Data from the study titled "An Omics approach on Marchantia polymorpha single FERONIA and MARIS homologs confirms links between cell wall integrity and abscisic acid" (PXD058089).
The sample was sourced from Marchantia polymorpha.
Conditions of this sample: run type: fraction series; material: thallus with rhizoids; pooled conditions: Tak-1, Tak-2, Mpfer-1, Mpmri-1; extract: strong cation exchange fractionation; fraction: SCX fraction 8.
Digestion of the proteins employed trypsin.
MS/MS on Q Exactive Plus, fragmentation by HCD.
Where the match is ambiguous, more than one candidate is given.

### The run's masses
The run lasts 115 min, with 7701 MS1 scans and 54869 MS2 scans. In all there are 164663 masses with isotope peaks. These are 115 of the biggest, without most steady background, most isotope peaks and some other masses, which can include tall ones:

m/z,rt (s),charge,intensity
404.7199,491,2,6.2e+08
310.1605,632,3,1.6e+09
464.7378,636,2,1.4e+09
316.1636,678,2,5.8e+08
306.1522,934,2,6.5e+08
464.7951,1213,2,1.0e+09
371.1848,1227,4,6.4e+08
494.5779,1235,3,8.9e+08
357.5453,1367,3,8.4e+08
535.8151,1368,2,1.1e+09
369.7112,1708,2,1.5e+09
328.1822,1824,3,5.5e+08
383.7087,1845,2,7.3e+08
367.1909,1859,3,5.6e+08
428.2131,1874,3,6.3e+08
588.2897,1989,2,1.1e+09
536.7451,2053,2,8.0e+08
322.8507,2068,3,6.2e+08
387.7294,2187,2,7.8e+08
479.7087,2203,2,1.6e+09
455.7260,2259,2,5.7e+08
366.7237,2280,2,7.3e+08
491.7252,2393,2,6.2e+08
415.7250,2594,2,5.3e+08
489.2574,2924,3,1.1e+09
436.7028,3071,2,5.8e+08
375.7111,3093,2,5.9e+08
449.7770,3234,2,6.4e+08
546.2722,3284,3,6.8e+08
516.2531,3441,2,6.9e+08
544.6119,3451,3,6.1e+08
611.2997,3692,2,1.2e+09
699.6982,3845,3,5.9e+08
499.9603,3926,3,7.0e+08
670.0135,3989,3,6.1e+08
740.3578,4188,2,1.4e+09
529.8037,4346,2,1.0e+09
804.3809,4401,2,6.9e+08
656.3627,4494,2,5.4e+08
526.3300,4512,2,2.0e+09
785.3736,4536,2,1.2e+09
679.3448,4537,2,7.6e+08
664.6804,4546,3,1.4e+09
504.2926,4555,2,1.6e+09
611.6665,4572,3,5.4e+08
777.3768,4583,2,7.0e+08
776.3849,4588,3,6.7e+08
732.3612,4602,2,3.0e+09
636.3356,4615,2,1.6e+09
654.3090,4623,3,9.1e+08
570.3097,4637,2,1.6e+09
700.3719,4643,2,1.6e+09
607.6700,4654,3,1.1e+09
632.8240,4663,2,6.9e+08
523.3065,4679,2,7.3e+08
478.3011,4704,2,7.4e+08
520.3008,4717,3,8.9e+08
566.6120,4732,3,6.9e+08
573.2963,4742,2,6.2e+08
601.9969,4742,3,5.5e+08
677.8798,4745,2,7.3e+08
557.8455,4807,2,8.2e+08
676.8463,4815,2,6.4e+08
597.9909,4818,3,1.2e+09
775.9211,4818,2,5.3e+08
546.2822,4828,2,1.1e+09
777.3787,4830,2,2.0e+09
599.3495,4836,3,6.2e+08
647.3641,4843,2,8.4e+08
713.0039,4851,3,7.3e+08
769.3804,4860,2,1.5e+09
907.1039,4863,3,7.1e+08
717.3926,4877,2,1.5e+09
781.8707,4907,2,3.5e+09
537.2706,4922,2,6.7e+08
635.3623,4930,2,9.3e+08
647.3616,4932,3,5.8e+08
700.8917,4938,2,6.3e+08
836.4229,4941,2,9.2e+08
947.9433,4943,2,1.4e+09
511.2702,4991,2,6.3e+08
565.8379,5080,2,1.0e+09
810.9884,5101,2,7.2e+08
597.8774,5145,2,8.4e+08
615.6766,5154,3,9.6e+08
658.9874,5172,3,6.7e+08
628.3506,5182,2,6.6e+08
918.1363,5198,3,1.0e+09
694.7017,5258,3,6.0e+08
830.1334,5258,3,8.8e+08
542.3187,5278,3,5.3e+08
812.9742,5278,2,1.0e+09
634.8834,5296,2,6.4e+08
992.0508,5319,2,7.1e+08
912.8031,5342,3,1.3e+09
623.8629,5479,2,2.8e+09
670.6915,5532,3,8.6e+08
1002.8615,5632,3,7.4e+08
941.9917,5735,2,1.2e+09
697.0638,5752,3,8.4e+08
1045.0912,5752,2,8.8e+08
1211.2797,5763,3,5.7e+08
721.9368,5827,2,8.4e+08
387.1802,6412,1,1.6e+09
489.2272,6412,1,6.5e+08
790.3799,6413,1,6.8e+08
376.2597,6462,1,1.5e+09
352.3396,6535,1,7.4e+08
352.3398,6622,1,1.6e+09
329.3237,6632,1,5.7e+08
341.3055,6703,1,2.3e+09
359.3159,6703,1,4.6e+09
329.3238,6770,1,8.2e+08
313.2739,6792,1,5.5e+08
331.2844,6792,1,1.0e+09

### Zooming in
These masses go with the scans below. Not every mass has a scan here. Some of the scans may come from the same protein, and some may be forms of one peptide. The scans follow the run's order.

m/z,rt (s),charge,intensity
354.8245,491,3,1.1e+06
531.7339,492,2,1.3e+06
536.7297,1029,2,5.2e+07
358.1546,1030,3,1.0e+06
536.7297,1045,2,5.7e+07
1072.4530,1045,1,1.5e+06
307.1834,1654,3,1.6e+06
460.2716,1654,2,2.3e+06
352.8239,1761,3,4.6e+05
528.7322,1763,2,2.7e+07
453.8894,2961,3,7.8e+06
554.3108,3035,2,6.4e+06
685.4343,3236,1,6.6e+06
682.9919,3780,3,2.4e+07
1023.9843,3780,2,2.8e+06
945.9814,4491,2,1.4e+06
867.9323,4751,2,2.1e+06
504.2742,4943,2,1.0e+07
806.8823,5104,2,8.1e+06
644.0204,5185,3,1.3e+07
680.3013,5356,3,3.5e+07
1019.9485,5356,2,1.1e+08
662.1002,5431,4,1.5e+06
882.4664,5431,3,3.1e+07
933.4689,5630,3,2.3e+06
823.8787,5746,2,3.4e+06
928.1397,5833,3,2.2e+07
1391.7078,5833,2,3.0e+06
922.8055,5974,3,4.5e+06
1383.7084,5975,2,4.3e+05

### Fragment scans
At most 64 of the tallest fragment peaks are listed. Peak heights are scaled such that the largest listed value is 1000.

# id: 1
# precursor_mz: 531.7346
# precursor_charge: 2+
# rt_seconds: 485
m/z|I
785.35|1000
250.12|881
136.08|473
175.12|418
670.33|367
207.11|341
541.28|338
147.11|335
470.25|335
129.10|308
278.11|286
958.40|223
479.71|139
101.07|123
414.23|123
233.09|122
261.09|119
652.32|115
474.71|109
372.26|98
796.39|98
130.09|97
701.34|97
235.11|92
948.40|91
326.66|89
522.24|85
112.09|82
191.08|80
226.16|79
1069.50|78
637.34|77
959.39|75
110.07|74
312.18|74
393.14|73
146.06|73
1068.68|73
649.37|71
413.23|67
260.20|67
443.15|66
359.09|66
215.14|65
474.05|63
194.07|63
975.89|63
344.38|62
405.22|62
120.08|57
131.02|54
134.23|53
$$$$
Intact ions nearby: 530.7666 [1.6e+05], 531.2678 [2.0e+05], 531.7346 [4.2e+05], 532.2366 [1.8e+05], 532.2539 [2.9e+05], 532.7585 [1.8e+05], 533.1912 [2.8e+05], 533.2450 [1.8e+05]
Suggested sequence: NYDEAGTHR [very strong, 99%]
From: COP9 signalosome complex subunit 2 (AXG93_3719s1030, A0A176VM67)
Fragment annotation:
| m/z | ion |
|---|---|
| 110.07 | imm(H) |
| 112.09 | imm(R-NH3) |
| 136.08 | imm(Y) |
| 175.12 | y1 |
| 250.12 | a2 |
| 261.09 | b2-NH3 |
| 278.11 | b2 |
| 312.18 | y2 |
| 326.66 | y6-H2O++ |
| 393.14 | b3 |
| 413.23 | y3 |
| 470.25 | y4 |
| 474.71 | y8++ |
| 541.28 | y5 |
| 652.32 | y6-H2O |
| 670.33 | y6 |
| 785.35 | y7 |

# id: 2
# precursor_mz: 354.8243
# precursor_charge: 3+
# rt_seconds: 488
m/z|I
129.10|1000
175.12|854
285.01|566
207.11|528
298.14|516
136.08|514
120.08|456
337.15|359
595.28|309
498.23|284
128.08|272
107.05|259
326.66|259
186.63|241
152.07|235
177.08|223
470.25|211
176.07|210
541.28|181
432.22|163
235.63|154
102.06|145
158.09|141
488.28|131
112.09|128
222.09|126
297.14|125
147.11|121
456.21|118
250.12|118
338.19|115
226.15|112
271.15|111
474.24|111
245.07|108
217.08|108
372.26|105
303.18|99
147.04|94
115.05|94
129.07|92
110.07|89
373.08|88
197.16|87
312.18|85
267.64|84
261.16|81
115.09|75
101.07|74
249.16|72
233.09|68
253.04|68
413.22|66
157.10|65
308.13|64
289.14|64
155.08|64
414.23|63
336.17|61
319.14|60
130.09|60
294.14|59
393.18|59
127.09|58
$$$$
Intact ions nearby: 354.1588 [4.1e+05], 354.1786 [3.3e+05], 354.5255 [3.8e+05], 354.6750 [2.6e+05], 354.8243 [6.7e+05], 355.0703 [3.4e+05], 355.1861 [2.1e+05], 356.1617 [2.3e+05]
Same neutral mass as scan 1, in a different charge state and at about the same time. The peaks in common include that scan's y1, y2, y3, y4 and y5.
Suggested sequence: NYDEAGTHR [very strong, 99%]
From: COP9 signalosome complex subunit 2 (AXG93_3719s1030, A0A176VM67)
Fragment annotation:
| m/z | ion |
|---|---|
| 102.06 | imm(E) |
| 110.07 | imm(H) |
| 112.09 | imm(R-NH3) |
| 136.08 | imm(Y) |
| 158.09 | y1-NH3 |
| 175.12 | y1 |
| 235.63 | y4++ |
| 250.12 | a2 |
| 271.15 | y5++ |
| 312.18 | y2 |
| 326.66 | y6-H2O++ |
| 393.18 | y7++ |
| 413.22 | y3 |
| 470.25 | y4 |
| 541.28 | y5 |

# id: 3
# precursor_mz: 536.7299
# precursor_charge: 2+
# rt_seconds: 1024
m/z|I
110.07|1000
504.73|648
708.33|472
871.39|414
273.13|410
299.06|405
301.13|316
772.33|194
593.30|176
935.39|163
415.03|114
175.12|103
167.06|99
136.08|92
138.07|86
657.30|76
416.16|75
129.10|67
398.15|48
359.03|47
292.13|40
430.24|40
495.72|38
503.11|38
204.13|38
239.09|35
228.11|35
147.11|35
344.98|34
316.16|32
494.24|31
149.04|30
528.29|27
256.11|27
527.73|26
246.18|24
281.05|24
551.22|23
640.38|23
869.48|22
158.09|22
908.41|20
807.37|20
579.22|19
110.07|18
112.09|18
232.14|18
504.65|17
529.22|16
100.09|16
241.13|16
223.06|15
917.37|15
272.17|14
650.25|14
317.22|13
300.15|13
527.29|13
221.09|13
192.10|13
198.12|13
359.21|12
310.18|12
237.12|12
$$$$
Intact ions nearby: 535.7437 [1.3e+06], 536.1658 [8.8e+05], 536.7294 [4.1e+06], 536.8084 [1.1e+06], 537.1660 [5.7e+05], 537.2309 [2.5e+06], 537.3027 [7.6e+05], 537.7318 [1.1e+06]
Suggested sequence: HYDYATM[Oxidation]R [very strong, 99%]
From: Serine hydroxymethyltransferase (AXG93_3384s1220, A0A176WEH5)
Fragment annotation:
| m/z | ion |
|---|---|
| 110.07 | imm(H) |
| 112.09 | imm(R-NH3) |
| 136.08 | imm(Y) |
| 158.09 | y1-NH3 |
| 175.12 | y1 |
| 273.13 | a2 |
| 301.13 | b2 |
| 359.21 | y3-CH4SO |
| 398.15 | b3-H2O |
| 416.16 | b3 |
| 430.24 | y4-CH4SO |
| 494.24 | y4 |
| 504.73 | p-CH4SO++ |
| 527.73 | p-H2O++ |
| 551.22 | a4 |
| 579.22 | b4 |
| 593.30 | y5-CH4SO |
| 650.25 | b5 |
| 657.30 | y5 |
| 708.33 | y6-CH4SO |
| 772.33 | y6 |
| 871.39 | y7-CH4SO |
| 935.39 | y7 |

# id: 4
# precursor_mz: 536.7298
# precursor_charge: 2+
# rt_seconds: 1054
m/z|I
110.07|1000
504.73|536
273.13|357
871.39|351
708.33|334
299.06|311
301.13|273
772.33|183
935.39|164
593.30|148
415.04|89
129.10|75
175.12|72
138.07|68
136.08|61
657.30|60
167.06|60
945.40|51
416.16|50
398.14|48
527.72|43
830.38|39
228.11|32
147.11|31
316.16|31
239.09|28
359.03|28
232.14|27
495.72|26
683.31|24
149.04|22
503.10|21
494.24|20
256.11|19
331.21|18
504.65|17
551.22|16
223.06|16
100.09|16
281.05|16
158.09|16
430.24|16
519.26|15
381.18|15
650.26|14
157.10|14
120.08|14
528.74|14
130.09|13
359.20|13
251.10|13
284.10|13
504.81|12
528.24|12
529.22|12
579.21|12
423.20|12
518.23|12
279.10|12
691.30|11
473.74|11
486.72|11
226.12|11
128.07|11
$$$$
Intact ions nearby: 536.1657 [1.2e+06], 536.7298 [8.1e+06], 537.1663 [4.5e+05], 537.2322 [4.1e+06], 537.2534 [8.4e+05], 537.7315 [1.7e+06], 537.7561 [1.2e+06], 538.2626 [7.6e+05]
The same precursor as scan 3. Shared peaks include that scan's b3, b4, b5, y1, y4, y5, y6 and y7.
Suggested sequence: HYDYATM[Oxidation]R [very strong, 99%]
From: Serine hydroxymethyltransferase (AXG93_3384s1220, A0A176WEH5)
Fragment annotation:
| m/z | ion |
|---|---|
| 110.07 | imm(H) |
| 136.08 | imm(Y) |
| 158.09 | y1-NH3 |
| 175.12 | y1 |
| 251.10 | int YD-CO |
| 273.13 | a2 |
| 279.10 | int YD |
| 301.13 | b2 |
| 359.20 | y3-CH4SO |
| 398.14 | b3-H2O |
| 416.16 | b3 |
| 423.20 | y3 |
| 430.24 | y4-CH4SO |
| 494.24 | y4 |
| 504.73 | p-CH4SO++ |
| 527.72 | p-H2O++ |
| 551.22 | a4 |
| 579.21 | b4 |
| 593.30 | y5-CH4SO |
| 650.26 | b5 |
| 657.30 | y5 |
| 708.33 | y6-CH4SO |
| 772.33 | y6 |
| 871.39 | y7-CH4SO |
| 935.39 | y7 |

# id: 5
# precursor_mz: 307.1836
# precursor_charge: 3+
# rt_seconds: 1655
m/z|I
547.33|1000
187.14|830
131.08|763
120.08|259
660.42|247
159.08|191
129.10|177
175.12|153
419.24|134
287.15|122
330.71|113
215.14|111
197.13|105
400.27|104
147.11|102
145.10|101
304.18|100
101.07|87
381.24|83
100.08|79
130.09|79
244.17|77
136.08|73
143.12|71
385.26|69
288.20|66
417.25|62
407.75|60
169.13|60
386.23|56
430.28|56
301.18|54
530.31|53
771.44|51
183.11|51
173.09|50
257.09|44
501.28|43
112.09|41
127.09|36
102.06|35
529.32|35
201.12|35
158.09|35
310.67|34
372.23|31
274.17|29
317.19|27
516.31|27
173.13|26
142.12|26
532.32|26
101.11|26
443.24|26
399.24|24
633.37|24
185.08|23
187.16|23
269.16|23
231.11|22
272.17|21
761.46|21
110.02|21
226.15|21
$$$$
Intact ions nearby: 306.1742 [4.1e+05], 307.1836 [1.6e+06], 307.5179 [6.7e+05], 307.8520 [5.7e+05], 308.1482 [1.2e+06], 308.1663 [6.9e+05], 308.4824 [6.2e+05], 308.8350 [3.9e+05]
Suggested sequence: SATLFRPK [very strong, 99%]
From: Serine hydroxymethyltransferase (AXG93_3384s1220, A0A176WEH5)
Fragment annotation:
| m/z | ion |
|---|---|
| 101.11 | imm(K) |
| 112.09 | imm(R-NH3) |
| 120.08 | imm(F) |
| 129.10 | y1-H2O |
| 130.09 | y1-NH3 |
| 131.08 | a2 |
| 145.10 | int AT-CO |
| 147.11 | y1 |
| 159.08 | b2 |
| 173.09 | int AT |
| 187.14 | int TL-CO |
| 197.13 | int TL-H2O |
| 215.14 | int TL |
| 226.15 | y2-H2O |
| 244.17 | y2 |
| 274.17 | y4++ |
| 301.18 | p-H2O+++ |
| 304.18 | int FR |
| 330.71 | y5++ |
| 372.23 | y6-H2O++ |
| 381.24 | y6++ |
| 400.27 | y3 |
| 407.75 | y7-H2O++ |
| 529.32 | y4-H2O |
| 530.31 | y4-NH3 |
| 547.33 | y4 |
| 660.42 | y5 |
| 761.46 | y6 |

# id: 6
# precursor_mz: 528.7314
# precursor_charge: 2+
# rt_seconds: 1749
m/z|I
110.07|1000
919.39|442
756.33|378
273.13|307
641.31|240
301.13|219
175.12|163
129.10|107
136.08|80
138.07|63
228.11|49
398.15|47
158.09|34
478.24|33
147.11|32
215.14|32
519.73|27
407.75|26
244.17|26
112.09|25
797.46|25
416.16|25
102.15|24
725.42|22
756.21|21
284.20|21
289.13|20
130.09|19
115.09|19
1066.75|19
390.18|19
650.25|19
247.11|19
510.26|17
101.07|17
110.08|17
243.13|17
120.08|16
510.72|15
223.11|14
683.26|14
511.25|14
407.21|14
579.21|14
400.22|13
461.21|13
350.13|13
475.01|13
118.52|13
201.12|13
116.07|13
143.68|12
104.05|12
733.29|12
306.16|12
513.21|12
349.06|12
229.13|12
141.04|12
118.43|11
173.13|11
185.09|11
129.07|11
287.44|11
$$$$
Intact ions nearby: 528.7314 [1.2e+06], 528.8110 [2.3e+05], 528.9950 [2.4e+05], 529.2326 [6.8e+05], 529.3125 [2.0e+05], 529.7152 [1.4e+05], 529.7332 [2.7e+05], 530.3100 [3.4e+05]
Against scan 4, this peptide measures about 16.00 Da lighter. Recurring here: scan 4's b2, b3, b5 and y1. Shifted by that mass: scan 4's y3 to 407.21, y4 to 478.24, y5 to 641.31, y6 to 756.33, y7 to 919.39.
Suggested sequence: HYDYATMR [very strong, 99%]
From: Serine hydroxymethyltransferase (AXG93_3384s1220, A0A176WEH5)
Fragment annotation:
| m/z | ion |
|---|---|
| 104.05 | imm(M) |
| 110.07 | imm(H) |
| 112.09 | imm(R-NH3) |
| 136.08 | imm(Y) |
| 158.09 | y1-NH3 |
| 175.12 | y1 |
| 273.13 | a2 |
| 289.13 | y2-NH3 |
| 301.13 | b2 |
| 306.16 | y2 |
| 350.13 | int DYA |
| 390.18 | y3-NH3 |
| 398.15 | b3-H2O |
| 407.21 | y3 |
| 416.16 | b3 |
| 461.21 | y4-NH3 |
| 478.24 | y4 |
| 519.73 | p-H2O++ |
| 641.31 | y5 |
| 650.25 | b5 |
| 733.29 | b6-H2O |
| 756.33 | y6 |
| 919.39 | y7 |

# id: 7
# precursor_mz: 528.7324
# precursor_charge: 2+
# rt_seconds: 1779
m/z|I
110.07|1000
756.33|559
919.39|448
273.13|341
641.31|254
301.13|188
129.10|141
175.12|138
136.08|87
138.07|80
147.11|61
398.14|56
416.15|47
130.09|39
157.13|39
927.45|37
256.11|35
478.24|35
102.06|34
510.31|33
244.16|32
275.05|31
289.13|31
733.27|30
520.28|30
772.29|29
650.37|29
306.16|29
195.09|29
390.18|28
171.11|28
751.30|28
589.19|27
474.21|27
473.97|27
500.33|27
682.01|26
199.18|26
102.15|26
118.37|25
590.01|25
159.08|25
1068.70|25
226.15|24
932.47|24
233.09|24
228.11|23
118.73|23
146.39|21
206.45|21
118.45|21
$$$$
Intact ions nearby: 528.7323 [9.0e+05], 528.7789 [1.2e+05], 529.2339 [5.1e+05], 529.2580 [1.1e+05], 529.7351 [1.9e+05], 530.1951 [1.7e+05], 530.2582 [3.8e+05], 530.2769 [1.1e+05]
Same precursor as scan 6. The peaks in common include scan 6's b2, b3, y1, y2, y4, y5, y6 and y7.
Suggested sequence: HYDYATMR [very strong, 99%]
From: Serine hydroxymethyltransferase (AXG93_3384s1220, A0A176WEH5)
Fragment annotation:
| m/z | ion |
|---|---|
| 110.07 | imm(H) |
| 136.08 | imm(Y) |
| 175.12 | y1 |
| 233.09 | int TM |
| 273.13 | a2 |
| 289.13 | y2-NH3 |
| 301.13 | b2 |
| 306.16 | y2 |
| 390.18 | y3-NH3 |
| 398.14 | b3-H2O |
| 416.15 | b3 |
| 478.24 | y4 |
| 641.31 | y5 |
| 751.30 | b6 |
| 756.33 | y6 |
| 919.39 | y7 |

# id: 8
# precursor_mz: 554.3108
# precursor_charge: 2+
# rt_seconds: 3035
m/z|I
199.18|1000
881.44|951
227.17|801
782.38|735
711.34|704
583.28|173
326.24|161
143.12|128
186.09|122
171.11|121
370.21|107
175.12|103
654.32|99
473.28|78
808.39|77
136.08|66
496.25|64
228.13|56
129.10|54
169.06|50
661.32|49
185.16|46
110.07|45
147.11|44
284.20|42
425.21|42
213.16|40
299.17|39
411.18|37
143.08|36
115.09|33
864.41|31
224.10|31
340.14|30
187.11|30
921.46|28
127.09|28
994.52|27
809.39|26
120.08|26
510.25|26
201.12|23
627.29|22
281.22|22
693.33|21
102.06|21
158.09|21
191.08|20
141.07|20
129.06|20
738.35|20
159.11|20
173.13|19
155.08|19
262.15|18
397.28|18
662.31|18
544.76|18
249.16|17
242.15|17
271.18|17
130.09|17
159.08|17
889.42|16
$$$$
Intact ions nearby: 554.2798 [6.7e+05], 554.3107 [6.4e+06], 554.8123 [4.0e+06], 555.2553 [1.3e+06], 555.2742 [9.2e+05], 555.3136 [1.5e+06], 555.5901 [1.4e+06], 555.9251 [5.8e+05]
Suggested sequence: LIVAGASAYSR [very strong, 99%]
From: Serine hydroxymethyltransferase (AXG93_3384s1220, A0A176WEH5)
Fragment annotation:
| m/z | ion |
|---|---|
| 129.06 | int AG |
| 136.08 | imm(Y) |
| 141.07 | int AS-H2O |
| 143.12 | int VA-CO |
| 158.09 | y1-NH3 |
| 159.08 | int AS |
| 171.11 | int VA |
| 175.12 | y1 |
| 185.16 | int IV-CO |
| 199.18 | a2 |
| 213.16 | int IV |
| 227.17 | b2 |
| 228.13 | int VAG |
| 262.15 | y2 |
| 284.20 | int IVA |
| 299.17 | int VAGA |
| 326.24 | b3 |
| 397.28 | b4 |
| 425.21 | y3 |
| 496.25 | y4 |
| 583.28 | y5 |
| 654.32 | y6 |
| 693.33 | y7-H2O |
| 711.34 | y7 |
| 782.38 | y8 |
| 864.41 | y9-NH3 |
| 881.44 | y9 |
| 994.52 | y10 |

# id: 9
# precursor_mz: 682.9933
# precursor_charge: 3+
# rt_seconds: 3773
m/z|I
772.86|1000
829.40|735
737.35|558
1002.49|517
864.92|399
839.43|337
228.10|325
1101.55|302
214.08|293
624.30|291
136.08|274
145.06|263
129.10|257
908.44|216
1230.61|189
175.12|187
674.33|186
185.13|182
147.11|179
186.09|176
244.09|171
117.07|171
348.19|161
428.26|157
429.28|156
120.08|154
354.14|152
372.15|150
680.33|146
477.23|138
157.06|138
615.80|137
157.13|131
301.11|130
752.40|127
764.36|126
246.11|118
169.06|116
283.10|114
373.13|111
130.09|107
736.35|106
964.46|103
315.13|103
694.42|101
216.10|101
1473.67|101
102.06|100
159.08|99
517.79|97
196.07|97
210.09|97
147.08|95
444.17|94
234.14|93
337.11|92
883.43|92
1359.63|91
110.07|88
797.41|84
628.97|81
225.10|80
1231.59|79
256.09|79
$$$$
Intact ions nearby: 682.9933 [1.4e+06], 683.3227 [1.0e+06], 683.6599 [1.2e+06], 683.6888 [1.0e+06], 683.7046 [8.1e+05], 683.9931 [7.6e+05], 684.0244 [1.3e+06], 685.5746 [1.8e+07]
Suggested sequence: GSSSALANEEVYSKFENSK [very strong, 99%]
From: Serine hydroxymethyltransferase (AXG93_3384s1220, A0A176WEH5)
Fragment annotation:
| m/z | ion |
|---|---|
| 102.06 | imm(E) |
| 117.07 | a2 |
| 120.08 | imm(F) |
| 129.10 | y1-H2O |
| 130.09 | y1-NH3 |
| 136.08 | imm(Y) |
| 145.06 | b2 |
| 147.11 | y1 |
| 157.13 | int AL-CO |
| 159.08 | int SA |
| 185.13 | int AL |
| 186.09 | int AN |
| 214.08 | b3-H2O |
| 216.10 | int NE-CO |
| 228.10 | int SSA-H2O |
| 234.14 | y2 |
| 244.09 | int NE |
| 246.11 | int SSA |
| 301.11 | b4-H2O |
| 315.13 | int ANE |
| 348.19 | y3 |
| 372.15 | b5-H2O |
| 373.13 | int NEE |
| 444.17 | int ANEE |
| 477.23 | y4 |
| 615.80 | y10++ |
| 624.30 | y5 |
| 680.33 | y11++ |
| 737.35 | y12++ |
| 752.40 | y6 |
| 772.86 | y13++ |
| 829.40 | y14++ |
| 839.43 | y7 |
| 864.92 | y15++ |
| 908.44 | y16++ |
| 1002.49 | y8 |
| 1101.55 | y9 |
| 1230.61 | y10 |
| 1359.63 | y11 |

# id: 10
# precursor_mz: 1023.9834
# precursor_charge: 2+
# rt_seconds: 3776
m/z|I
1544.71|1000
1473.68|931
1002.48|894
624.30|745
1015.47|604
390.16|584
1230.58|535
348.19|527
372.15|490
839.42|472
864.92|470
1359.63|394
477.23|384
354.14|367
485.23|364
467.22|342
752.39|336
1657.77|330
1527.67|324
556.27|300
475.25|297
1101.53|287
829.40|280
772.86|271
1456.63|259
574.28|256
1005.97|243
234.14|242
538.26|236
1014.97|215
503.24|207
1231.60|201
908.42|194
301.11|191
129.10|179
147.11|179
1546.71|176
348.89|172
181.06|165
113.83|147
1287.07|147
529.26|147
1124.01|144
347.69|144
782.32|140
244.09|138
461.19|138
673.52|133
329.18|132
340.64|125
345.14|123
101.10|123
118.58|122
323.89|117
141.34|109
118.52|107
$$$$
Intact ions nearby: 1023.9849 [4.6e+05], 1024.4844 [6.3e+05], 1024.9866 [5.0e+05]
Same neutral mass as scan 9, in a different charge state and at about the same time. Recurring here: scan 9's y8, y9, y10, y11, y13++, y14++, y15++ and y16++.
Suggested sequence: GSSSALANEEVYSKFENSK [very strong, 99%]
From: Serine hydroxymethyltransferase (AXG93_3384s1220, A0A176WEH5)
Fragment annotation:
| m/z | ion |
|---|---|
| 129.10 | y1-H2O |
| 147.11 | y1 |
| 234.14 | y2 |
| 244.09 | int NE |
| 301.11 | b4-H2O |
| 348.19 | y3 |
| 372.15 | b5-H2O |
| 390.16 | b5 |
| 475.25 | a6 |
| 477.23 | y4 |
| 485.23 | b6-H2O |
| 503.24 | b6 |
| 556.27 | b7-H2O |
| 574.28 | b7 |
| 624.30 | y5 |
| 752.39 | y6 |
| 772.86 | y13++ |
| 829.40 | y14++ |
| 839.42 | y7 |
| 864.92 | y15++ |
| 908.42 | y16++ |
| 1002.48 | y8 |
| 1014.97 | p-H2O++ |
| 1015.47 | p-NH3++ |
| 1101.53 | y9 |
| 1230.58 | y10 |
| 1359.63 | y11 |
| 1456.63 | y12-NH3 |
| 1473.68 | y12 |
| 1527.67 | y13-NH3 |
| 1544.71 | y13 |

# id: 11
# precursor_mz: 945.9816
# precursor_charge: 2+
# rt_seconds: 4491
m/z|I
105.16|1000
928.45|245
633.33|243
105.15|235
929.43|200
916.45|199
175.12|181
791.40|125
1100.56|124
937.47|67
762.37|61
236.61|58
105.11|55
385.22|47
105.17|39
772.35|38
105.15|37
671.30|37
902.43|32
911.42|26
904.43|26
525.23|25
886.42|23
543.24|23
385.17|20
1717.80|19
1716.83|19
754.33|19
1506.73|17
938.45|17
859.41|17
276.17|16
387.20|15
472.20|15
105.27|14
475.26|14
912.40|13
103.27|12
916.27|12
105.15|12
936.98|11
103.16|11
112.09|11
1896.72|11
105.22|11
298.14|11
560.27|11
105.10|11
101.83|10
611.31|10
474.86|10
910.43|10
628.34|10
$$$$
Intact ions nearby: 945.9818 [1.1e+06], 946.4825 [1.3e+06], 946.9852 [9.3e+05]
Suggested sequence: RLDESTGLIDYPQIDR [moderate, 80%]
From: Serine hydroxymethyltransferase (AXG93_3384s1220, A0A176WEH5), if the peptide is right
Fragment annotation:
| m/z | ion |
|---|---|
| 112.09 | imm(R-NH3) |
| 175.12 | y1 |
| 385.22 | b3 |
| 611.31 | y5-NH3 |
| 628.34 | y5 |
| 791.40 | y6 |
| 859.41 | y15-NH3++ |
| 936.98 | p-H2O++ |
| 937.47 | p-NH3++ |
| 1100.56 | b10 |
| 1506.73 | y13 |
| 1716.83 | b15 |
| 1717.80 | y15-NH3 |

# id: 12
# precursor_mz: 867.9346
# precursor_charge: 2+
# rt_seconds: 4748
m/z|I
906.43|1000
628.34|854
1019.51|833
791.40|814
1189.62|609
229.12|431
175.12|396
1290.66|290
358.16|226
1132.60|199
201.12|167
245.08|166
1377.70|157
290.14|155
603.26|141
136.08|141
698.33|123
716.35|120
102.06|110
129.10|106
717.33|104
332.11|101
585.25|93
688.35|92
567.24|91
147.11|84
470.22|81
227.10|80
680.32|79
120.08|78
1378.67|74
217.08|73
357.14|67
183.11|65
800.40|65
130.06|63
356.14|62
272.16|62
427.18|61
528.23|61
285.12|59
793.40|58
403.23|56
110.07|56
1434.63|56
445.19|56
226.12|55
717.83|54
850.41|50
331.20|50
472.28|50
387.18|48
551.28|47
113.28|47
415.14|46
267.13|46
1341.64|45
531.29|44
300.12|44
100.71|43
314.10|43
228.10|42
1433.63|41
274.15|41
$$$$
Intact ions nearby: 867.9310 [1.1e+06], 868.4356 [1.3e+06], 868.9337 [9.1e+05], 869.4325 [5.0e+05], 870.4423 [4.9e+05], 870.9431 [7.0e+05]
Suggested sequence: LDESTGLIDYPQIDR [very strong, 99%]
From: Serine hydroxymethyltransferase (AXG93_3384s1220, A0A176WEH5)
Fragment annotation:
| m/z | ion |
|---|---|
| 102.06 | imm(E) |
| 136.08 | imm(Y) |
| 175.12 | y1 |
| 201.12 | a2 |
| 217.08 | int ES |
| 226.12 | int PQ |
| 229.12 | b2 |
| 245.08 | int DE |
| 272.16 | int TGL |
| 290.14 | y2 |
| 314.10 | int DES-H2O |
| 332.11 | int DES |
| 358.16 | b3 |
| 403.23 | y3 |
| 427.18 | b4-H2O |
| 445.19 | b4 |
| 528.23 | b5-H2O |
| 531.29 | y4 |
| 585.25 | b6-H2O |
| 603.26 | b6 |
| 628.34 | y5 |
| 688.35 | a7 |
| 698.33 | b7-H2O |
| 716.35 | b7 |
| 791.40 | y6 |
| 906.43 | y7 |
| 1019.51 | y8 |
| 1132.60 | y9 |
| 1189.62 | y10 |
| 1290.66 | y11 |
| 1377.70 | y12 |

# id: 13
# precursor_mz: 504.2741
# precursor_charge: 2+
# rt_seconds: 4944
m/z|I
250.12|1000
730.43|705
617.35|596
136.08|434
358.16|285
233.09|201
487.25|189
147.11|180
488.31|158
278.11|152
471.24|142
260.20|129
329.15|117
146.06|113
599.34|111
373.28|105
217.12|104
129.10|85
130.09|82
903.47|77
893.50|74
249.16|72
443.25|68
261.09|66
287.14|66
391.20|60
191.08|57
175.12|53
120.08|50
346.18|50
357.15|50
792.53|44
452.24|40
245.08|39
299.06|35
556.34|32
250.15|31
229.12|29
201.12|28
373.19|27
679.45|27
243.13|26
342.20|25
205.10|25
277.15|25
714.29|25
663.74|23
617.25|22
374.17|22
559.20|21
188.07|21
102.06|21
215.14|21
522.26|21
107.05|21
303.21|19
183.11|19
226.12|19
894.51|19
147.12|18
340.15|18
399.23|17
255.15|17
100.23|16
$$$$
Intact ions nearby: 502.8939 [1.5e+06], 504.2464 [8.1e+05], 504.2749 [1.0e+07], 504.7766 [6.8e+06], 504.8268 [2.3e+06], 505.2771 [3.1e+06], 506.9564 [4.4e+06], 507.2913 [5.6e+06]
Suggested sequence: NYIEDLLK [very strong, 99%]
From: COP9 signalosome complex subunit 2 (AXG93_3719s1030, A0A176VM67)
Fragment annotation:
| m/z | ion |
|---|---|
| 102.06 | imm(E) |
| 129.10 | y1-H2O |
| 130.09 | y1-NH3 |
| 136.08 | imm(Y) |
| 147.11 | y1 |
| 201.12 | int DL-CO |
| 215.14 | int IE-CO |
| 229.12 | int DL |
| 243.13 | int IE |
| 245.08 | int ED |
| 249.16 | int YI-CO |
| 250.12 | a2 |
| 260.20 | y2 |
| 261.09 | b2-NH3 |
| 277.15 | int YI |
| 278.11 | b2 |
| 340.15 | int IED-H2O |
| 342.20 | int DLL |
| 358.16 | int IED |
| 373.19 | b3-H2O |
| 373.28 | y3 |
| 374.17 | b3-NH3 |
| 391.20 | b3 |
| 471.24 | int IEDL |
| 488.31 | y4 |
| 599.34 | y5-H2O |
| 617.35 | y5 |
| 730.43 | y6 |
| 893.50 | y7 |

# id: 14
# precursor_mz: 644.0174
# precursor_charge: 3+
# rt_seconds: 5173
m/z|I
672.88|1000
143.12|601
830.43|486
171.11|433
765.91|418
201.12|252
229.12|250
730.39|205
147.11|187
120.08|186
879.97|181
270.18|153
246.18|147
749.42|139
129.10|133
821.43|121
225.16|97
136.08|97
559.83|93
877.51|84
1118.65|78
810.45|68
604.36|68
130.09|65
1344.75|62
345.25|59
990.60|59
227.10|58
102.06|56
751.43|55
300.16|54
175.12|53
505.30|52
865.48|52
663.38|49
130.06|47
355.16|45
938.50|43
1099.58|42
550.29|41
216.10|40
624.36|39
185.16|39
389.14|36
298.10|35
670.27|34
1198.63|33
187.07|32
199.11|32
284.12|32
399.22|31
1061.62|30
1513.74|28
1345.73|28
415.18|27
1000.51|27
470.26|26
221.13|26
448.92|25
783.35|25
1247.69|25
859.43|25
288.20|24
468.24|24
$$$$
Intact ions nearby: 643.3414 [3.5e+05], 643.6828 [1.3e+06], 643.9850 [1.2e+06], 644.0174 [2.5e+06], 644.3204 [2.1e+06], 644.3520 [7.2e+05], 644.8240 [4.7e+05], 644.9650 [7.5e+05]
Suggested sequence: GLVEADPEGALKGFAEVVK via the M+1 peak [very strong, 99%]
From: COP9 signalosome complex subunit 2 (AXG93_3719s1030, A0A176VM67)
Fragment annotation:
| m/z | ion |
|---|---|
| 102.06 | imm(E) |
| 120.08 | imm(F) |
| 129.10 | y1-H2O |
| 130.09 | y1-NH3 |
| 143.12 | a2 |
| 147.11 | y1 |
| 171.11 | b2 |
| 187.07 | int AD |
| 199.11 | int PE-CO |
| 201.12 | int VE-CO |
| 227.10 | int PE |
| 229.12 | int VE |
| 246.18 | y2 |
| 270.18 | b3 |
| 284.12 | int ADP |
| 300.16 | int VEA |
| 345.25 | y3 |
| 355.16 | int PEGA |
| 399.22 | b4 |
| 415.18 | int VEAD |
| 468.24 | int PEGAL |
| 470.26 | b5 |
| 559.83 | y11++ |
| 672.88 | y13++ |
| 730.39 | y14++ |
| 749.42 | y7 |
| 765.91 | y15++ |
| 821.43 | y16-H2O++ |
| 830.43 | y16++ |
| 877.51 | y8 |
| 879.97 | y17++ |
| 990.60 | y9 |
| 1118.65 | y11 |
| 1247.69 | y12 |
| 1344.75 | y13 |

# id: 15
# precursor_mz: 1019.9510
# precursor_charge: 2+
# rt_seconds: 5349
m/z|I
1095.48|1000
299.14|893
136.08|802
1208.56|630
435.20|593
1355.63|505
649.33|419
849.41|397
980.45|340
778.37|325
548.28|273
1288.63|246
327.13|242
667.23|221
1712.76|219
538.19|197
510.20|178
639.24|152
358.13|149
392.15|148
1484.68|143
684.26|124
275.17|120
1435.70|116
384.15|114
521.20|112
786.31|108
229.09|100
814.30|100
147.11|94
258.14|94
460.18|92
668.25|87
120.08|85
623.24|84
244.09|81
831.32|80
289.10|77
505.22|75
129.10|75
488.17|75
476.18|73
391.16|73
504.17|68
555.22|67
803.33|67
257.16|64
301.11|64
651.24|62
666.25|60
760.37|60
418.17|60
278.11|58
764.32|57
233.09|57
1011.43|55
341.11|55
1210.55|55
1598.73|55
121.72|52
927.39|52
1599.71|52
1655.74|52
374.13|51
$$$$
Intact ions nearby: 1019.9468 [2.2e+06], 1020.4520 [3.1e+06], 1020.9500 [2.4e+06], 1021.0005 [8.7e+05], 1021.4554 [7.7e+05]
Suggested sequence: YYGGNEFIDMAETLC[Carbamidomethyl]QK [very strong, 99%]
From: Serine hydroxymethyltransferase (AXG93_3384s1220, A0A176WEH5)
Fragment annotation:
| m/z | ion |
|---|---|
| 120.08 | imm(F) |
| 129.10 | y1-H2O |
| 136.08 | imm(Y) |
| 147.11 | y1 |
| 229.09 | int GGN |
| 244.09 | int NE |
| 257.16 | y2-H2O |
| 258.14 | y2-NH3 |
| 275.17 | y2 |
| 278.11 | int YGG |
| 289.10 | int C[Carbamidomethyl]Q |
| 299.14 | a2 |
| 301.11 | int GNE |
| 327.13 | b2 |
| 358.13 | int GGNE |
| 384.15 | b3 |
| 391.16 | int NEF |
| 418.17 | y3-NH3 |
| 435.20 | y3 |
| 538.19 | b5-NH3 |
| 548.28 | y4 |
| 555.22 | b5 |
| 649.33 | y5 |
| 666.25 | b6-H2O |
| 667.23 | b6-NH3 |
| 684.26 | b6 |
| 760.37 | y6-H2O |
| 778.37 | y6 |
| 814.30 | b7-NH3 |
| 849.41 | y7 |
| 927.39 | b8-NH3 |
| 980.45 | y8 |
| 1011.43 | p-NH3++ |
| 1095.48 | y9 |
| 1208.56 | y10 |
| 1355.63 | y11 |
| 1484.68 | y12 |
| 1655.74 | y14 |
| 1712.76 | y15 |

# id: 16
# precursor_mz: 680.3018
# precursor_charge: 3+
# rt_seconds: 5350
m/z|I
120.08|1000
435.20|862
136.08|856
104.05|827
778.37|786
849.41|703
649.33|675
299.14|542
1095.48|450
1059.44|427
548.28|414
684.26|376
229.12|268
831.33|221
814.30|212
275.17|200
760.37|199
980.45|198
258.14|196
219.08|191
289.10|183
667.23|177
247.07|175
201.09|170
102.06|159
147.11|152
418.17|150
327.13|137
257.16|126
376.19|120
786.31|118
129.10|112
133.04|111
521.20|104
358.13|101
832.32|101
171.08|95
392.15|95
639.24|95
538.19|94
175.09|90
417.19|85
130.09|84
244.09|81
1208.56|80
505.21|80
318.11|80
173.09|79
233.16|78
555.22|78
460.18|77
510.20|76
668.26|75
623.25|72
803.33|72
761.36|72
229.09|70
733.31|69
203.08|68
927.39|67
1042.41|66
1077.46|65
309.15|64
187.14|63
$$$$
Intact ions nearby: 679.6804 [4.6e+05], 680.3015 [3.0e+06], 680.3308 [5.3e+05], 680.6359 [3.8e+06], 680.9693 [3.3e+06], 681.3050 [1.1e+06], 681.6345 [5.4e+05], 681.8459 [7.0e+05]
Same neutral mass as scan 15, at another charge and at about the same time. Shared peaks include scan 15's y3, y4, y5, y6, y7, y8, y9 and y10.
Suggested sequence: YYGGNEFIDMAETLC[Carbamidomethyl]QK [very strong, 99%]
From: Serine hydroxymethyltransferase (AXG93_3384s1220, A0A176WEH5)
Fragment annotation:
| m/z | ion |
|---|---|
| 102.06 | imm(E) |
| 104.05 | imm(M) |
| 120.08 | imm(F) |
| 129.10 | y1-H2O |
| 130.09 | y1-NH3 |
| 133.04 | imm(C(cam)) |
| 136.08 | imm(Y) |
| 147.11 | y1 |
| 173.09 | int AE-CO |
| 175.09 | int MA-CO |
| 201.09 | int AE |
| 203.08 | int MA |
| 219.08 | int DM-CO |
| 229.09 | int GGN |
| 229.12 | int ID |
| 244.09 | int NE |
| 247.07 | int DM |
| 257.16 | y2-H2O |
| 258.14 | y2-NH3 |
| 275.17 | y2 |
| 289.10 | int C[Carbamidomethyl]Q |
| 299.14 | a2 |
| 318.11 | int DMA |
| 327.13 | b2 |
| 358.13 | int GGNE |
| 376.19 | int FID |
| 392.15 | int YGGN |
| 417.19 | y3-H2O |
| 418.17 | y3-NH3 |
| 435.20 | y3 |
| 538.19 | b5-NH3 |
| 548.28 | y4 |
| 555.22 | b5 |
| 649.33 | y5 |
| 667.23 | b6-NH3 |
| 684.26 | b6 |
| 760.37 | y6-H2O |
| 778.37 | y6 |
| 803.33 | a7 |
| 814.30 | b7-NH3 |
| 831.33 | b7 |
| 849.41 | y7 |
| 927.39 | b8-NH3 |
| 980.45 | y8 |
| 1042.41 | b9-NH3 |
| 1059.44 | b9 |
| 1077.46 | y9-H2O |
| 1095.48 | y9 |
| 1208.56 | y10 |

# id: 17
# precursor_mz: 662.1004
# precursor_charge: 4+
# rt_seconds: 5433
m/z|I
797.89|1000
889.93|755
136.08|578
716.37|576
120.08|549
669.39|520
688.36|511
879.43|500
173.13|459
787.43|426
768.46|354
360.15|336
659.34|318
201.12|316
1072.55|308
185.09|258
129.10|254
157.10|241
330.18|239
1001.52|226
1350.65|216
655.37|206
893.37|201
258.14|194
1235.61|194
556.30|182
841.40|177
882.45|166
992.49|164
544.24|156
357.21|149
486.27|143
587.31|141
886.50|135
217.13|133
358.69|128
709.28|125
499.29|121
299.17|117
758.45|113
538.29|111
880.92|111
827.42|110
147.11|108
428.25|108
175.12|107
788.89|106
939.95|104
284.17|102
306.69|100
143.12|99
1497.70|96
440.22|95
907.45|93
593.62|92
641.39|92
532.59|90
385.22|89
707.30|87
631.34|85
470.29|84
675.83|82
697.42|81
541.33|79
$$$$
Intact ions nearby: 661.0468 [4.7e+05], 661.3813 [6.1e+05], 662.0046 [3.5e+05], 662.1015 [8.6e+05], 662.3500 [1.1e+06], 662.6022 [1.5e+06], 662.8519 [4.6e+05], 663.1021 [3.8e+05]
Suggested sequence: ISGLVAAGVVPSPFDYADVVTTTTHK [very strong, 98%]
From: Serine hydroxymethyltransferase (AXG93_3384s1220, A0A176WEH5)
Fragment annotation:
| m/z | ion |
|---|---|
| 120.08 | imm(F) |
| 129.10 | y1-H2O |
| 136.08 | imm(Y) |
| 147.11 | y1 |
| 157.10 | int GV |
| 173.13 | a2 |
| 185.09 | int PS |
| 201.12 | b2 |
| 258.14 | b3 |
| 284.17 | y2 |
| 299.17 | int VAAG |
| 357.21 | int SGLV |
| 360.15 | int PFD |
| 385.22 | y3 |
| 470.29 | b5 |
| 486.27 | y4 |
| 541.33 | b6 |
| 544.24 | int PSPFD |
| 587.31 | y5 |
| 593.62 | y16+++ |
| 669.39 | b8 |
| 675.83 | y12++ |
| 688.36 | y6 |
| 707.30 | int PSPFDY |
| 709.28 | int PFDYAD |
| 768.46 | b9 |
| 787.43 | y7 |
| 788.89 | y14-H2O++ |
| 797.89 | y14++ |
| 841.40 | y15++ |
| 880.92 | y16-H2O++ |
| 886.50 | y8 |
| 889.93 | y16++ |
| 1001.52 | y9 |
| 1072.55 | y10 |
| 1235.61 | y11 |
| 1350.65 | y12 |
| 1497.70 | y13 |

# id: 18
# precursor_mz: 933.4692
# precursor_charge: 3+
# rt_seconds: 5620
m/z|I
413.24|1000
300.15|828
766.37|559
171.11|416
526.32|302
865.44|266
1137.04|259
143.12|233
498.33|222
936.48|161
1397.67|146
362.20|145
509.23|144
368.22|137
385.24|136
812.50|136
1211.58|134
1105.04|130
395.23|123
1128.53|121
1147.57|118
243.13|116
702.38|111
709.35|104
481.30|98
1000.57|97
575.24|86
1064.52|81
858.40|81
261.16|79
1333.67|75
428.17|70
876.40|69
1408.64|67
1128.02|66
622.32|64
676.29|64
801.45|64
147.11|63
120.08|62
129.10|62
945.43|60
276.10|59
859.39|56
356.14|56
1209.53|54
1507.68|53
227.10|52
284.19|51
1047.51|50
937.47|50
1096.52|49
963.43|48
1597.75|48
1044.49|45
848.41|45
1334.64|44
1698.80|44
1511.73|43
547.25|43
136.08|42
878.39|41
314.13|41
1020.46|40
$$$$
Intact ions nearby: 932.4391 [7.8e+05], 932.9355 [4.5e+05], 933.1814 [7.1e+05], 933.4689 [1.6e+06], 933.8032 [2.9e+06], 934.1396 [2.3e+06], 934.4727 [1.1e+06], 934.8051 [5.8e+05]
Suggested sequence: GLELIPSENFTSLSVM[Oxidation]QAVGSIM[Oxidation]TNK [very strong, 99%]
From: Serine hydroxymethyltransferase (AXG93_3384s1220, A0A176WEH5)
Fragment annotation:
| m/z | ion |
|---|---|
| 120.08 | imm(F) |
| 129.10 | y1-H2O |
| 143.12 | a2 |
| 147.11 | y1 |
| 171.11 | b2 |
| 243.13 | int LE |
| 261.16 | y2 |
| 276.10 | int M[Oxidation]Q |
| 300.15 | b3 |
| 314.13 | int PSE |
| 362.20 | y3 |
| 385.24 | a4 |
| 395.23 | b4-H2O |
| 413.24 | b4 |
| 428.17 | int PSEN |
| 498.33 | a5 |
| 509.23 | y4 |
| 526.32 | b5 |
| 575.24 | int PSENF |
| 622.32 | y5 |
| 676.29 | int PSENFT |
| 702.38 | y7-CH4SO |
| 709.35 | y6 |
| 766.37 | y7 |
| 801.45 | y8-CH4SO |
| 848.41 | y8-NH3 |
| 865.44 | y8 |
| 936.48 | y9 |
| 1047.51 | y10-NH3 |
| 1105.04 | y21-CH4SO++ |
| 1128.02 | y21-H2O++ |
| 1128.53 | y21-NH3++ |
| 1137.04 | y21++ |
| 1147.57 | y11-CH4SO |
| 1211.58 | y11 |
| 1333.67 | y13-CH4SO |
| 1397.67 | y13 |

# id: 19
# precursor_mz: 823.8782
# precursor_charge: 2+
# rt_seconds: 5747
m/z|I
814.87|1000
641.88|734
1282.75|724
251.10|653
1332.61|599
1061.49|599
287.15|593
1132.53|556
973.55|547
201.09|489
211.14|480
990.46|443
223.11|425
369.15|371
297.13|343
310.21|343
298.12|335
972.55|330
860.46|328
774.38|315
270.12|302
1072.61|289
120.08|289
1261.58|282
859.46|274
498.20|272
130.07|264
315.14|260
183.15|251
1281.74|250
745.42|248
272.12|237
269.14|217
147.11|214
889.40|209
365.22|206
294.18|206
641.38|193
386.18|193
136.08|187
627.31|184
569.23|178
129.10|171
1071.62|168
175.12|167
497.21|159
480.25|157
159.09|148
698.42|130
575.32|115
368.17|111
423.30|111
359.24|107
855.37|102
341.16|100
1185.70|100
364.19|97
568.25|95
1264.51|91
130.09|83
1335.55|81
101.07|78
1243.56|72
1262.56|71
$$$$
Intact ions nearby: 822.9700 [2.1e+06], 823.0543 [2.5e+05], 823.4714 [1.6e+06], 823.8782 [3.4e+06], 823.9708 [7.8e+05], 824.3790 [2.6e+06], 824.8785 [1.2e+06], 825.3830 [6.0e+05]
Suggested sequence: QWAEAATDFFDAFK [very strong, 99%]
From: COP9 signalosome complex subunit 2 (AXG93_3719s1030, A0A176VM67)
Fragment annotation:
| m/z | ion |
|---|---|
| 101.07 | a1 |
| 120.08 | imm(F) |
| 129.10 | y1-H2O |
| 130.09 | y1-NH3 |
| 147.11 | y1 |
| 159.09 | imm(W) |
| 201.09 | int AE |
| 272.12 | int AEA |
| 287.15 | a2 |
| 294.18 | y2 |
| 297.13 | b2-H2O |
| 298.12 | b2-NH3 |
| 315.14 | b2 |
| 365.22 | y3 |
| 368.17 | b3-H2O |
| 369.15 | b3-NH3 |
| 386.18 | b3 |
| 480.25 | y4 |
| 497.21 | b4-H2O |
| 498.20 | b4-NH3 |
| 568.25 | b5-H2O |
| 569.23 | b5-NH3 |
| 627.31 | y5 |
| 774.38 | y6 |
| 814.87 | p-H2O++ |
| 855.37 | b8-H2O |
| 889.40 | y7 |
| 990.46 | y8 |
| 1061.49 | y9 |
| 1132.53 | y10 |
| 1243.56 | y11-H2O |
| 1261.58 | y11 |
| 1264.51 | b11-H2O |
| 1332.61 | y12 |
| 1335.55 | b12-H2O |
Probably co-isolated: SYLPLVINGITDAIR (2+), giving y1 175.12, b2 251.10, y3 359.24, b3 364.19, y7 745.42, y8 859.46, y9 972.55, y10 1071.62, y12 1281.74

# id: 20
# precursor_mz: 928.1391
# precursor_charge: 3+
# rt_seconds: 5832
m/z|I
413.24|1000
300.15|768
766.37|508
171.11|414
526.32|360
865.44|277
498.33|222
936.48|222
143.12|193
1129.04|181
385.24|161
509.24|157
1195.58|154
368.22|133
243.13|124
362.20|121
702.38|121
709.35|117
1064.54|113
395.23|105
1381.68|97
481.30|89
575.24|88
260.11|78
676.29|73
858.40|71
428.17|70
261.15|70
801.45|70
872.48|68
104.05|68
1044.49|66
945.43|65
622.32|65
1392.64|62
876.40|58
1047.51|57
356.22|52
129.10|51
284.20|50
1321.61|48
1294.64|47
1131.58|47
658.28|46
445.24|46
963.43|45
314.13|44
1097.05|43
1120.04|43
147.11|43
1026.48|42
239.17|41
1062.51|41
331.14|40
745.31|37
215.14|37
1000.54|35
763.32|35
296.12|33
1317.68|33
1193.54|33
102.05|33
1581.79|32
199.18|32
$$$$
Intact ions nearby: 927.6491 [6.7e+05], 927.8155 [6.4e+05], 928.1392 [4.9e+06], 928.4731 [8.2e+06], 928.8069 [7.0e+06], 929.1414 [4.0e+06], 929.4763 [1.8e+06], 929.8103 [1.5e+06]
Relative to scan 18, this peptide measures about 15.99 Da lighter. Shared peaks include scan 18's y2, y3, y4, y5, y6, y7, y8 and y9. Moved by the same mass, divided by the ion's charge: scan 18's y11 to 1195.58, y13 to 1381.68, y21++ to 1129.04.
Suggested sequence: GLELIPSENFTSLSVMQAVGSIM[Oxidation]TNK [very strong, 99%]
From: Serine hydroxymethyltransferase (AXG93_3384s1220, A0A176WEH5)
Fragment annotation:
| m/z | ion |
|---|---|
| 102.05 | imm(E) |
| 104.05 | imm(M) |
| 129.10 | y1-H2O |
| 143.12 | a2 |
| 147.11 | y1 |
| 171.11 | b2 |
| 215.14 | int LE-CO |
| 243.13 | int LE |
| 260.11 | int MQ |
| 261.15 | y2 |
| 296.12 | int PSE-H2O |
| 300.15 | b3 |
| 314.13 | int PSE |
| 331.14 | int MQA |
| 356.22 | int LEL |
| 362.20 | y3 |
| 385.24 | a4 |
| 395.23 | b4-H2O |
| 413.24 | b4 |
| 428.17 | int PSEN |
| 445.24 | y4-CH4SO |
| 498.33 | a5 |
| 509.24 | y4 |
| 526.32 | b5 |
| 575.24 | int PSENF |
| 622.32 | y5 |
| 676.29 | int PSENFT |
| 702.38 | y7-CH4SO |
| 709.35 | y6 |
| 766.37 | y7 |
| 801.45 | y8-CH4SO |
| 865.44 | y8 |
| 872.48 | y9-CH4SO |
| 936.48 | y9 |
| 1000.54 | y10-CH4SO |
| 1047.51 | y10-NH3 |
| 1064.54 | y10 |
| 1097.05 | y21-CH4SO++ |
| 1120.04 | y21-H2O++ |
| 1129.04 | y21++ |
| 1131.58 | y11-CH4SO |
| 1195.58 | y11 |
| 1294.64 | y12 |
| 1317.68 | y13-CH4SO |
| 1381.68 | y13 |
| 1581.79 | y15 |

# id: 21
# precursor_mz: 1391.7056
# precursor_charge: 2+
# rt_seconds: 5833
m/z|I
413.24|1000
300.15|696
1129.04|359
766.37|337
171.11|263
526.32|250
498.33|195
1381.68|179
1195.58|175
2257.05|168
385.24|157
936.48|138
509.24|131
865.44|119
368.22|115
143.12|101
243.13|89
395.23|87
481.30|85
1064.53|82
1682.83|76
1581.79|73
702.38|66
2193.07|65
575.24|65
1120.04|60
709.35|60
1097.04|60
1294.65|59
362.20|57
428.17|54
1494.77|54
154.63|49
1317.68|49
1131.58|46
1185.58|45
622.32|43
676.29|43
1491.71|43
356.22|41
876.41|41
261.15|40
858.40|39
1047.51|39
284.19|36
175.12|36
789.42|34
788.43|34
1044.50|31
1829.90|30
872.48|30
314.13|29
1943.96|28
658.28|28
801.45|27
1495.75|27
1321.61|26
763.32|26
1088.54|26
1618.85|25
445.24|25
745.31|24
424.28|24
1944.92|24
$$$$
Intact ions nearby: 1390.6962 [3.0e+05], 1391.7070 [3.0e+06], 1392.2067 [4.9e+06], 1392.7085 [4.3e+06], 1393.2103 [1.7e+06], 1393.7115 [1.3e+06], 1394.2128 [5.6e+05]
Same neutral mass as scan 20, in a different charge state and at about the same time. Shared peaks include that scan's y8, y9, y10, y11, y12, y13, y15 and y21++.
Suggested sequence: GLELIPSENFTSLSVMQAVGSIM[Oxidation]TNK [very strong, 99%]
From: Serine hydroxymethyltransferase (AXG93_3384s1220, A0A176WEH5)
Fragment annotation:
| m/z | ion |
|---|---|
| 143.12 | a2 |
| 171.11 | b2 |
| 243.13 | int LE |
| 261.15 | y2 |
| 300.15 | b3 |
| 314.13 | int PSE |
| 356.22 | int LEL |
| 362.20 | y3 |
| 385.24 | a4 |
| 395.23 | b4-H2O |
| 413.24 | b4 |
| 428.17 | int PSEN |
| 445.24 | y4-CH4SO |
| 498.33 | a5 |
| 509.24 | y4 |
| 526.32 | b5 |
| 575.24 | int PSENF |
| 622.32 | y5 |
| 676.29 | int PSENFT |
| 702.38 | y7-CH4SO |
| 709.35 | y6 |
| 766.37 | y7 |
| 801.45 | y8-CH4SO |
| 865.44 | y8 |
| 872.48 | y9-CH4SO |
| 936.48 | y9 |
| 1047.51 | y10-NH3 |
| 1064.53 | y10 |
| 1097.04 | y21-CH4SO++ |
| 1120.04 | y21-H2O++ |
| 1129.04 | y21++ |
| 1131.58 | y11-CH4SO |
| 1185.58 | y22++ |
| 1195.58 | y11 |
| 1294.65 | y12 |
| 1317.68 | y13-CH4SO |
| 1381.68 | y13 |
| 1494.77 | y14 |
| 1581.79 | y15 |
| 1618.85 | y16-CH4SO |
| 1682.83 | y16 |
| 1829.90 | y17 |
| 1943.96 | y18 |
| 2193.07 | y21-CH4SO |

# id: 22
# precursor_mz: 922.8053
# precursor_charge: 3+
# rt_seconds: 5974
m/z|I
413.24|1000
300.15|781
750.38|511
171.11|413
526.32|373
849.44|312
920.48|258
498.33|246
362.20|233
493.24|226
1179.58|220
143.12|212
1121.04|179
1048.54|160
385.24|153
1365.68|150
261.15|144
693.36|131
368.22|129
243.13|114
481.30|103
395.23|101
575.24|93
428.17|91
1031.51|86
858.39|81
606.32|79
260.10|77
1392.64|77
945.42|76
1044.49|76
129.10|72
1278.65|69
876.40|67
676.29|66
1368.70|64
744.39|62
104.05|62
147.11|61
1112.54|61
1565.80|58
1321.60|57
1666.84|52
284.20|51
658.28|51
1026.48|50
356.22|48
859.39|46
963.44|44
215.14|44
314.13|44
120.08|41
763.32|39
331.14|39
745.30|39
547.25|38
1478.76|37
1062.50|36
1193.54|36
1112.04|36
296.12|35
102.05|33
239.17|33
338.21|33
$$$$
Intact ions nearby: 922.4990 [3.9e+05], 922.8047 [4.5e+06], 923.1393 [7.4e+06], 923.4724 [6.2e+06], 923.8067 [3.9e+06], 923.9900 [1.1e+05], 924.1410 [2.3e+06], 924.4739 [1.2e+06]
Relative to scan 20, this peptide measures about 16.00 Da lighter. Shared peaks include that scan's b2, b3, b4, b5, y1, y2 and y3. Moved by the same mass: that scan's y4 to 493.24, y5 to 606.32, y6 to 693.36, y7 to 750.38, y8 to 849.44.
Suggested sequence: GLELIPSENFTSLSVMQAVGSIMTNK [very strong, 99%]
From: Serine hydroxymethyltransferase (AXG93_3384s1220, A0A176WEH5)
Fragment annotation:
| m/z | ion |
|---|---|
| 102.05 | imm(E) |
| 104.05 | imm(M) |
| 120.08 | imm(F) |
| 129.10 | y1-H2O |
| 143.12 | a2 |
| 147.11 | y1 |
| 171.11 | b2 |
| 215.14 | int LE-CO |
| 243.13 | int LE |
| 260.10 | int MQ |
| 261.15 | y2 |
| 296.12 | int PSE-H2O |
| 300.15 | b3 |
| 314.13 | int PSE |
| 331.14 | int MQA |
| 338.21 | int LEL-H2O |
| 356.22 | int LEL |
| 362.20 | y3 |
| 385.24 | a4 |
| 395.23 | b4-H2O |
| 413.24 | b4 |
| 428.17 | int PSEN |
| 493.24 | y4 |
| 498.33 | a5 |
| 526.32 | b5 |
| 575.24 | int PSENF |
| 606.32 | y5 |
| 676.29 | int PSENFT |
| 693.36 | y6 |
| 750.38 | y7 |
| 849.44 | y8 |
| 920.48 | y9 |
| 1031.51 | y10-NH3 |
| 1048.54 | y10 |
| 1112.04 | y21-H2O++ |
| 1112.54 | y21-NH3++ |
| 1121.04 | y21++ |
| 1179.58 | y11 |
| 1278.65 | y12 |
| 1365.68 | y13 |
| 1478.76 | y14 |
| 1565.80 | y15 |
| 1666.84 | y16 |

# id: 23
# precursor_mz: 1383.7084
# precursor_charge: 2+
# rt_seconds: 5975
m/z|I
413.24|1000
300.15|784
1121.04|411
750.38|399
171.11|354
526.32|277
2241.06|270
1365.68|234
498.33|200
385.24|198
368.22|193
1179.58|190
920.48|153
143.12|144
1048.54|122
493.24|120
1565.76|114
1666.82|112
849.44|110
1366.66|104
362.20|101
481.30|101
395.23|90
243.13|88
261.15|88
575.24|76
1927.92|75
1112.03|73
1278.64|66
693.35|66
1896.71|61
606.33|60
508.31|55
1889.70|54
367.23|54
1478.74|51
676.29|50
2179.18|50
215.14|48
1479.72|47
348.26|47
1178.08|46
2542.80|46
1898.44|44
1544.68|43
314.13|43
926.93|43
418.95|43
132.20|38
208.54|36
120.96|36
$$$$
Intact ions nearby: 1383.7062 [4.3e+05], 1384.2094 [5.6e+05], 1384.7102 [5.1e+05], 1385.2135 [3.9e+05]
Same neutral mass as scan 22, at another charge and at about the same time. Recurring here: scan 22's y9, y10, y11, y12, y13, y14, y16 and y21++.
Suggested sequence: GLELIPSENFTSLSVMQAVGSIMTNK [very strong, 99%]
From: Serine hydroxymethyltransferase (AXG93_3384s1220, A0A176WEH5)
Fragment annotation:
| m/z | ion |
|---|---|
| 143.12 | a2 |
| 171.11 | b2 |
| 215.14 | int LE-CO |
| 243.13 | int LE |
| 261.15 | y2 |
| 300.15 | b3 |
| 314.13 | int PSE |
| 362.20 | y3 |
| 385.24 | a4 |
| 395.23 | b4-H2O |
| 413.24 | b4 |
| 493.24 | y4 |
| 498.33 | a5 |
| 508.31 | b5-H2O |
| 526.32 | b5 |
| 575.24 | int PSENF |
| 606.33 | y5 |
| 676.29 | int PSENFT |
| 693.35 | y6 |
| 750.38 | y7 |
| 849.44 | y8 |
| 920.48 | y9 |
| 1048.54 | y10 |
| 1112.03 | y21-H2O++ |
| 1121.04 | y21++ |
| 1179.58 | y11 |
| 1278.64 | y12 |
| 1365.68 | y13 |
| 1478.74 | y14 |
| 1666.82 | y16 |
| 1927.92 | y18 |
| 2241.06 | y21 |

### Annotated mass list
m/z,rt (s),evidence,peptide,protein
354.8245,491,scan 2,NYDEAGTHR,COP9 signalosome complex subunit 2 (A0A176VM67)
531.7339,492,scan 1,NYDEAGTHR,COP9 signalosome complex subunit 2 (A0A176VM67)
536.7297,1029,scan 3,HYDYATM[Oxidation]R,Serine hydroxymethyltransferase (A0A176WEH5)
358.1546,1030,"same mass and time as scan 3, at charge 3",HYDYATM[Oxidation]R,Serine hydroxymethyltransferase (A0A176WEH5)
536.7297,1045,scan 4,HYDYATM[Oxidation]R,Serine hydroxymethyltransferase (A0A176WEH5)
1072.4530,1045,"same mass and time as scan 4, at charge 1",HYDYATM[Oxidation]R,Serine hydroxymethyltransferase (A0A176WEH5)
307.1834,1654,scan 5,SATLFRPK,Serine hydroxymethyltransferase (A0A176WEH5)
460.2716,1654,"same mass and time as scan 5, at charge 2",SATLFRPK,Serine hydroxymethyltransferase (A0A176WEH5)
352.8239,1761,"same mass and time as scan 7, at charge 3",HYDYATMR,Serine hydroxymethyltransferase (A0A176WEH5)
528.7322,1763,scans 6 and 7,HYDYATMR,Serine hydroxymethyltransferase (A0A176WEH5)
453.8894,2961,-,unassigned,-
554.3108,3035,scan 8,LIVAGASAYSR,Serine hydroxymethyltransferase (A0A176WEH5)
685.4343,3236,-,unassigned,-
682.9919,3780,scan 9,GSSSALANEEVYSKFENSK,Serine hydroxymethyltransferase (A0A176WEH5)
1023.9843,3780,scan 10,GSSSALANEEVYSKFENSK,Serine hydroxymethyltransferase (A0A176WEH5)
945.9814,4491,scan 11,RLDESTGLIDYPQIDR (uncertain),"Serine hydroxymethyltransferase (A0A176WEH5), if the peptide is right"
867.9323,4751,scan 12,LDESTGLIDYPQIDR,Serine hydroxymethyltransferase (A0A176WEH5)
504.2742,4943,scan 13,NYIEDLLK,COP9 signalosome complex subunit 2 (A0A176VM67)
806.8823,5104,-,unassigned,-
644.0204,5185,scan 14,GLVEADPEGALKGFAEVVK via the M+1 peak,COP9 signalosome complex subunit 2 (A0A176VM67)
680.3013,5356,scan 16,YYGGNEFIDMAETLC[Carbamidomethyl]QK,Serine hydroxymethyltransferase (A0A176WEH5)
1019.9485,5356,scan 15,YYGGNEFIDMAETLC[Carbamidomethyl]QK,Serine hydroxymethyltransferase (A0A176WEH5)
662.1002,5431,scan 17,ISGLVAAGVVPSPFDYADVVTTTTHK,Serine hydroxymethyltransferase (A0A176WEH5)
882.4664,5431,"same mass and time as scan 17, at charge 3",ISGLVAAGVVPSPFDYADVVTTTTHK,Serine hydroxymethyltransferase (A0A176WEH5)
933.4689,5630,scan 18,GLELIPSENFTSLSVM[Oxidation]QAVGSIM[Oxidation]TNK,Serine hydroxymethyltransferase (A0A176WEH5)
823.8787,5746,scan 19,QWAEAATDFFDAFK,COP9 signalosome complex subunit 2 (A0A176VM67)
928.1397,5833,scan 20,GLELIPSENFTSLSVMQAVGSIM[Oxidation]TNK,Serine hydroxymethyltransferase (A0A176WEH5)
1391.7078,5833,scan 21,GLELIPSENFTSLSVMQAVGSIM[Oxidation]TNK,Serine hydroxymethyltransferase (A0A176WEH5)
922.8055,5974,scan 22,GLELIPSENFTSLSVMQAVGSIMTNK,Serine hydroxymethyltransferase (A0A176WEH5)
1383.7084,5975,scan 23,GLELIPSENFTSLSVMQAVGSIMTNK,Serine hydroxymethyltransferase (A0A176WEH5)

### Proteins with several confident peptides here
- Scans 1, 2, 13, 14 and 19: 4 peptides of COP9 signalosome complex subunit 2 (AXG93_3719s1030, A0A176VM67). These scans cover residues 36-54, 247-269 and 342-349 of its 440 residues.
- Scans 3, 4, 5, 6, 7, 8, 9, 10, 12, 15, 16, 17, 18, 20, 21, 22 and 23: 8 peptides of Serine hydroxymethyltransferase (AXG93_3384s1220, A0A176WEH5). These scans cover residues 29-47, 83-108, 118-134, 210-251 and 268-293 of its 524 residues. Scan 11 may belong here too.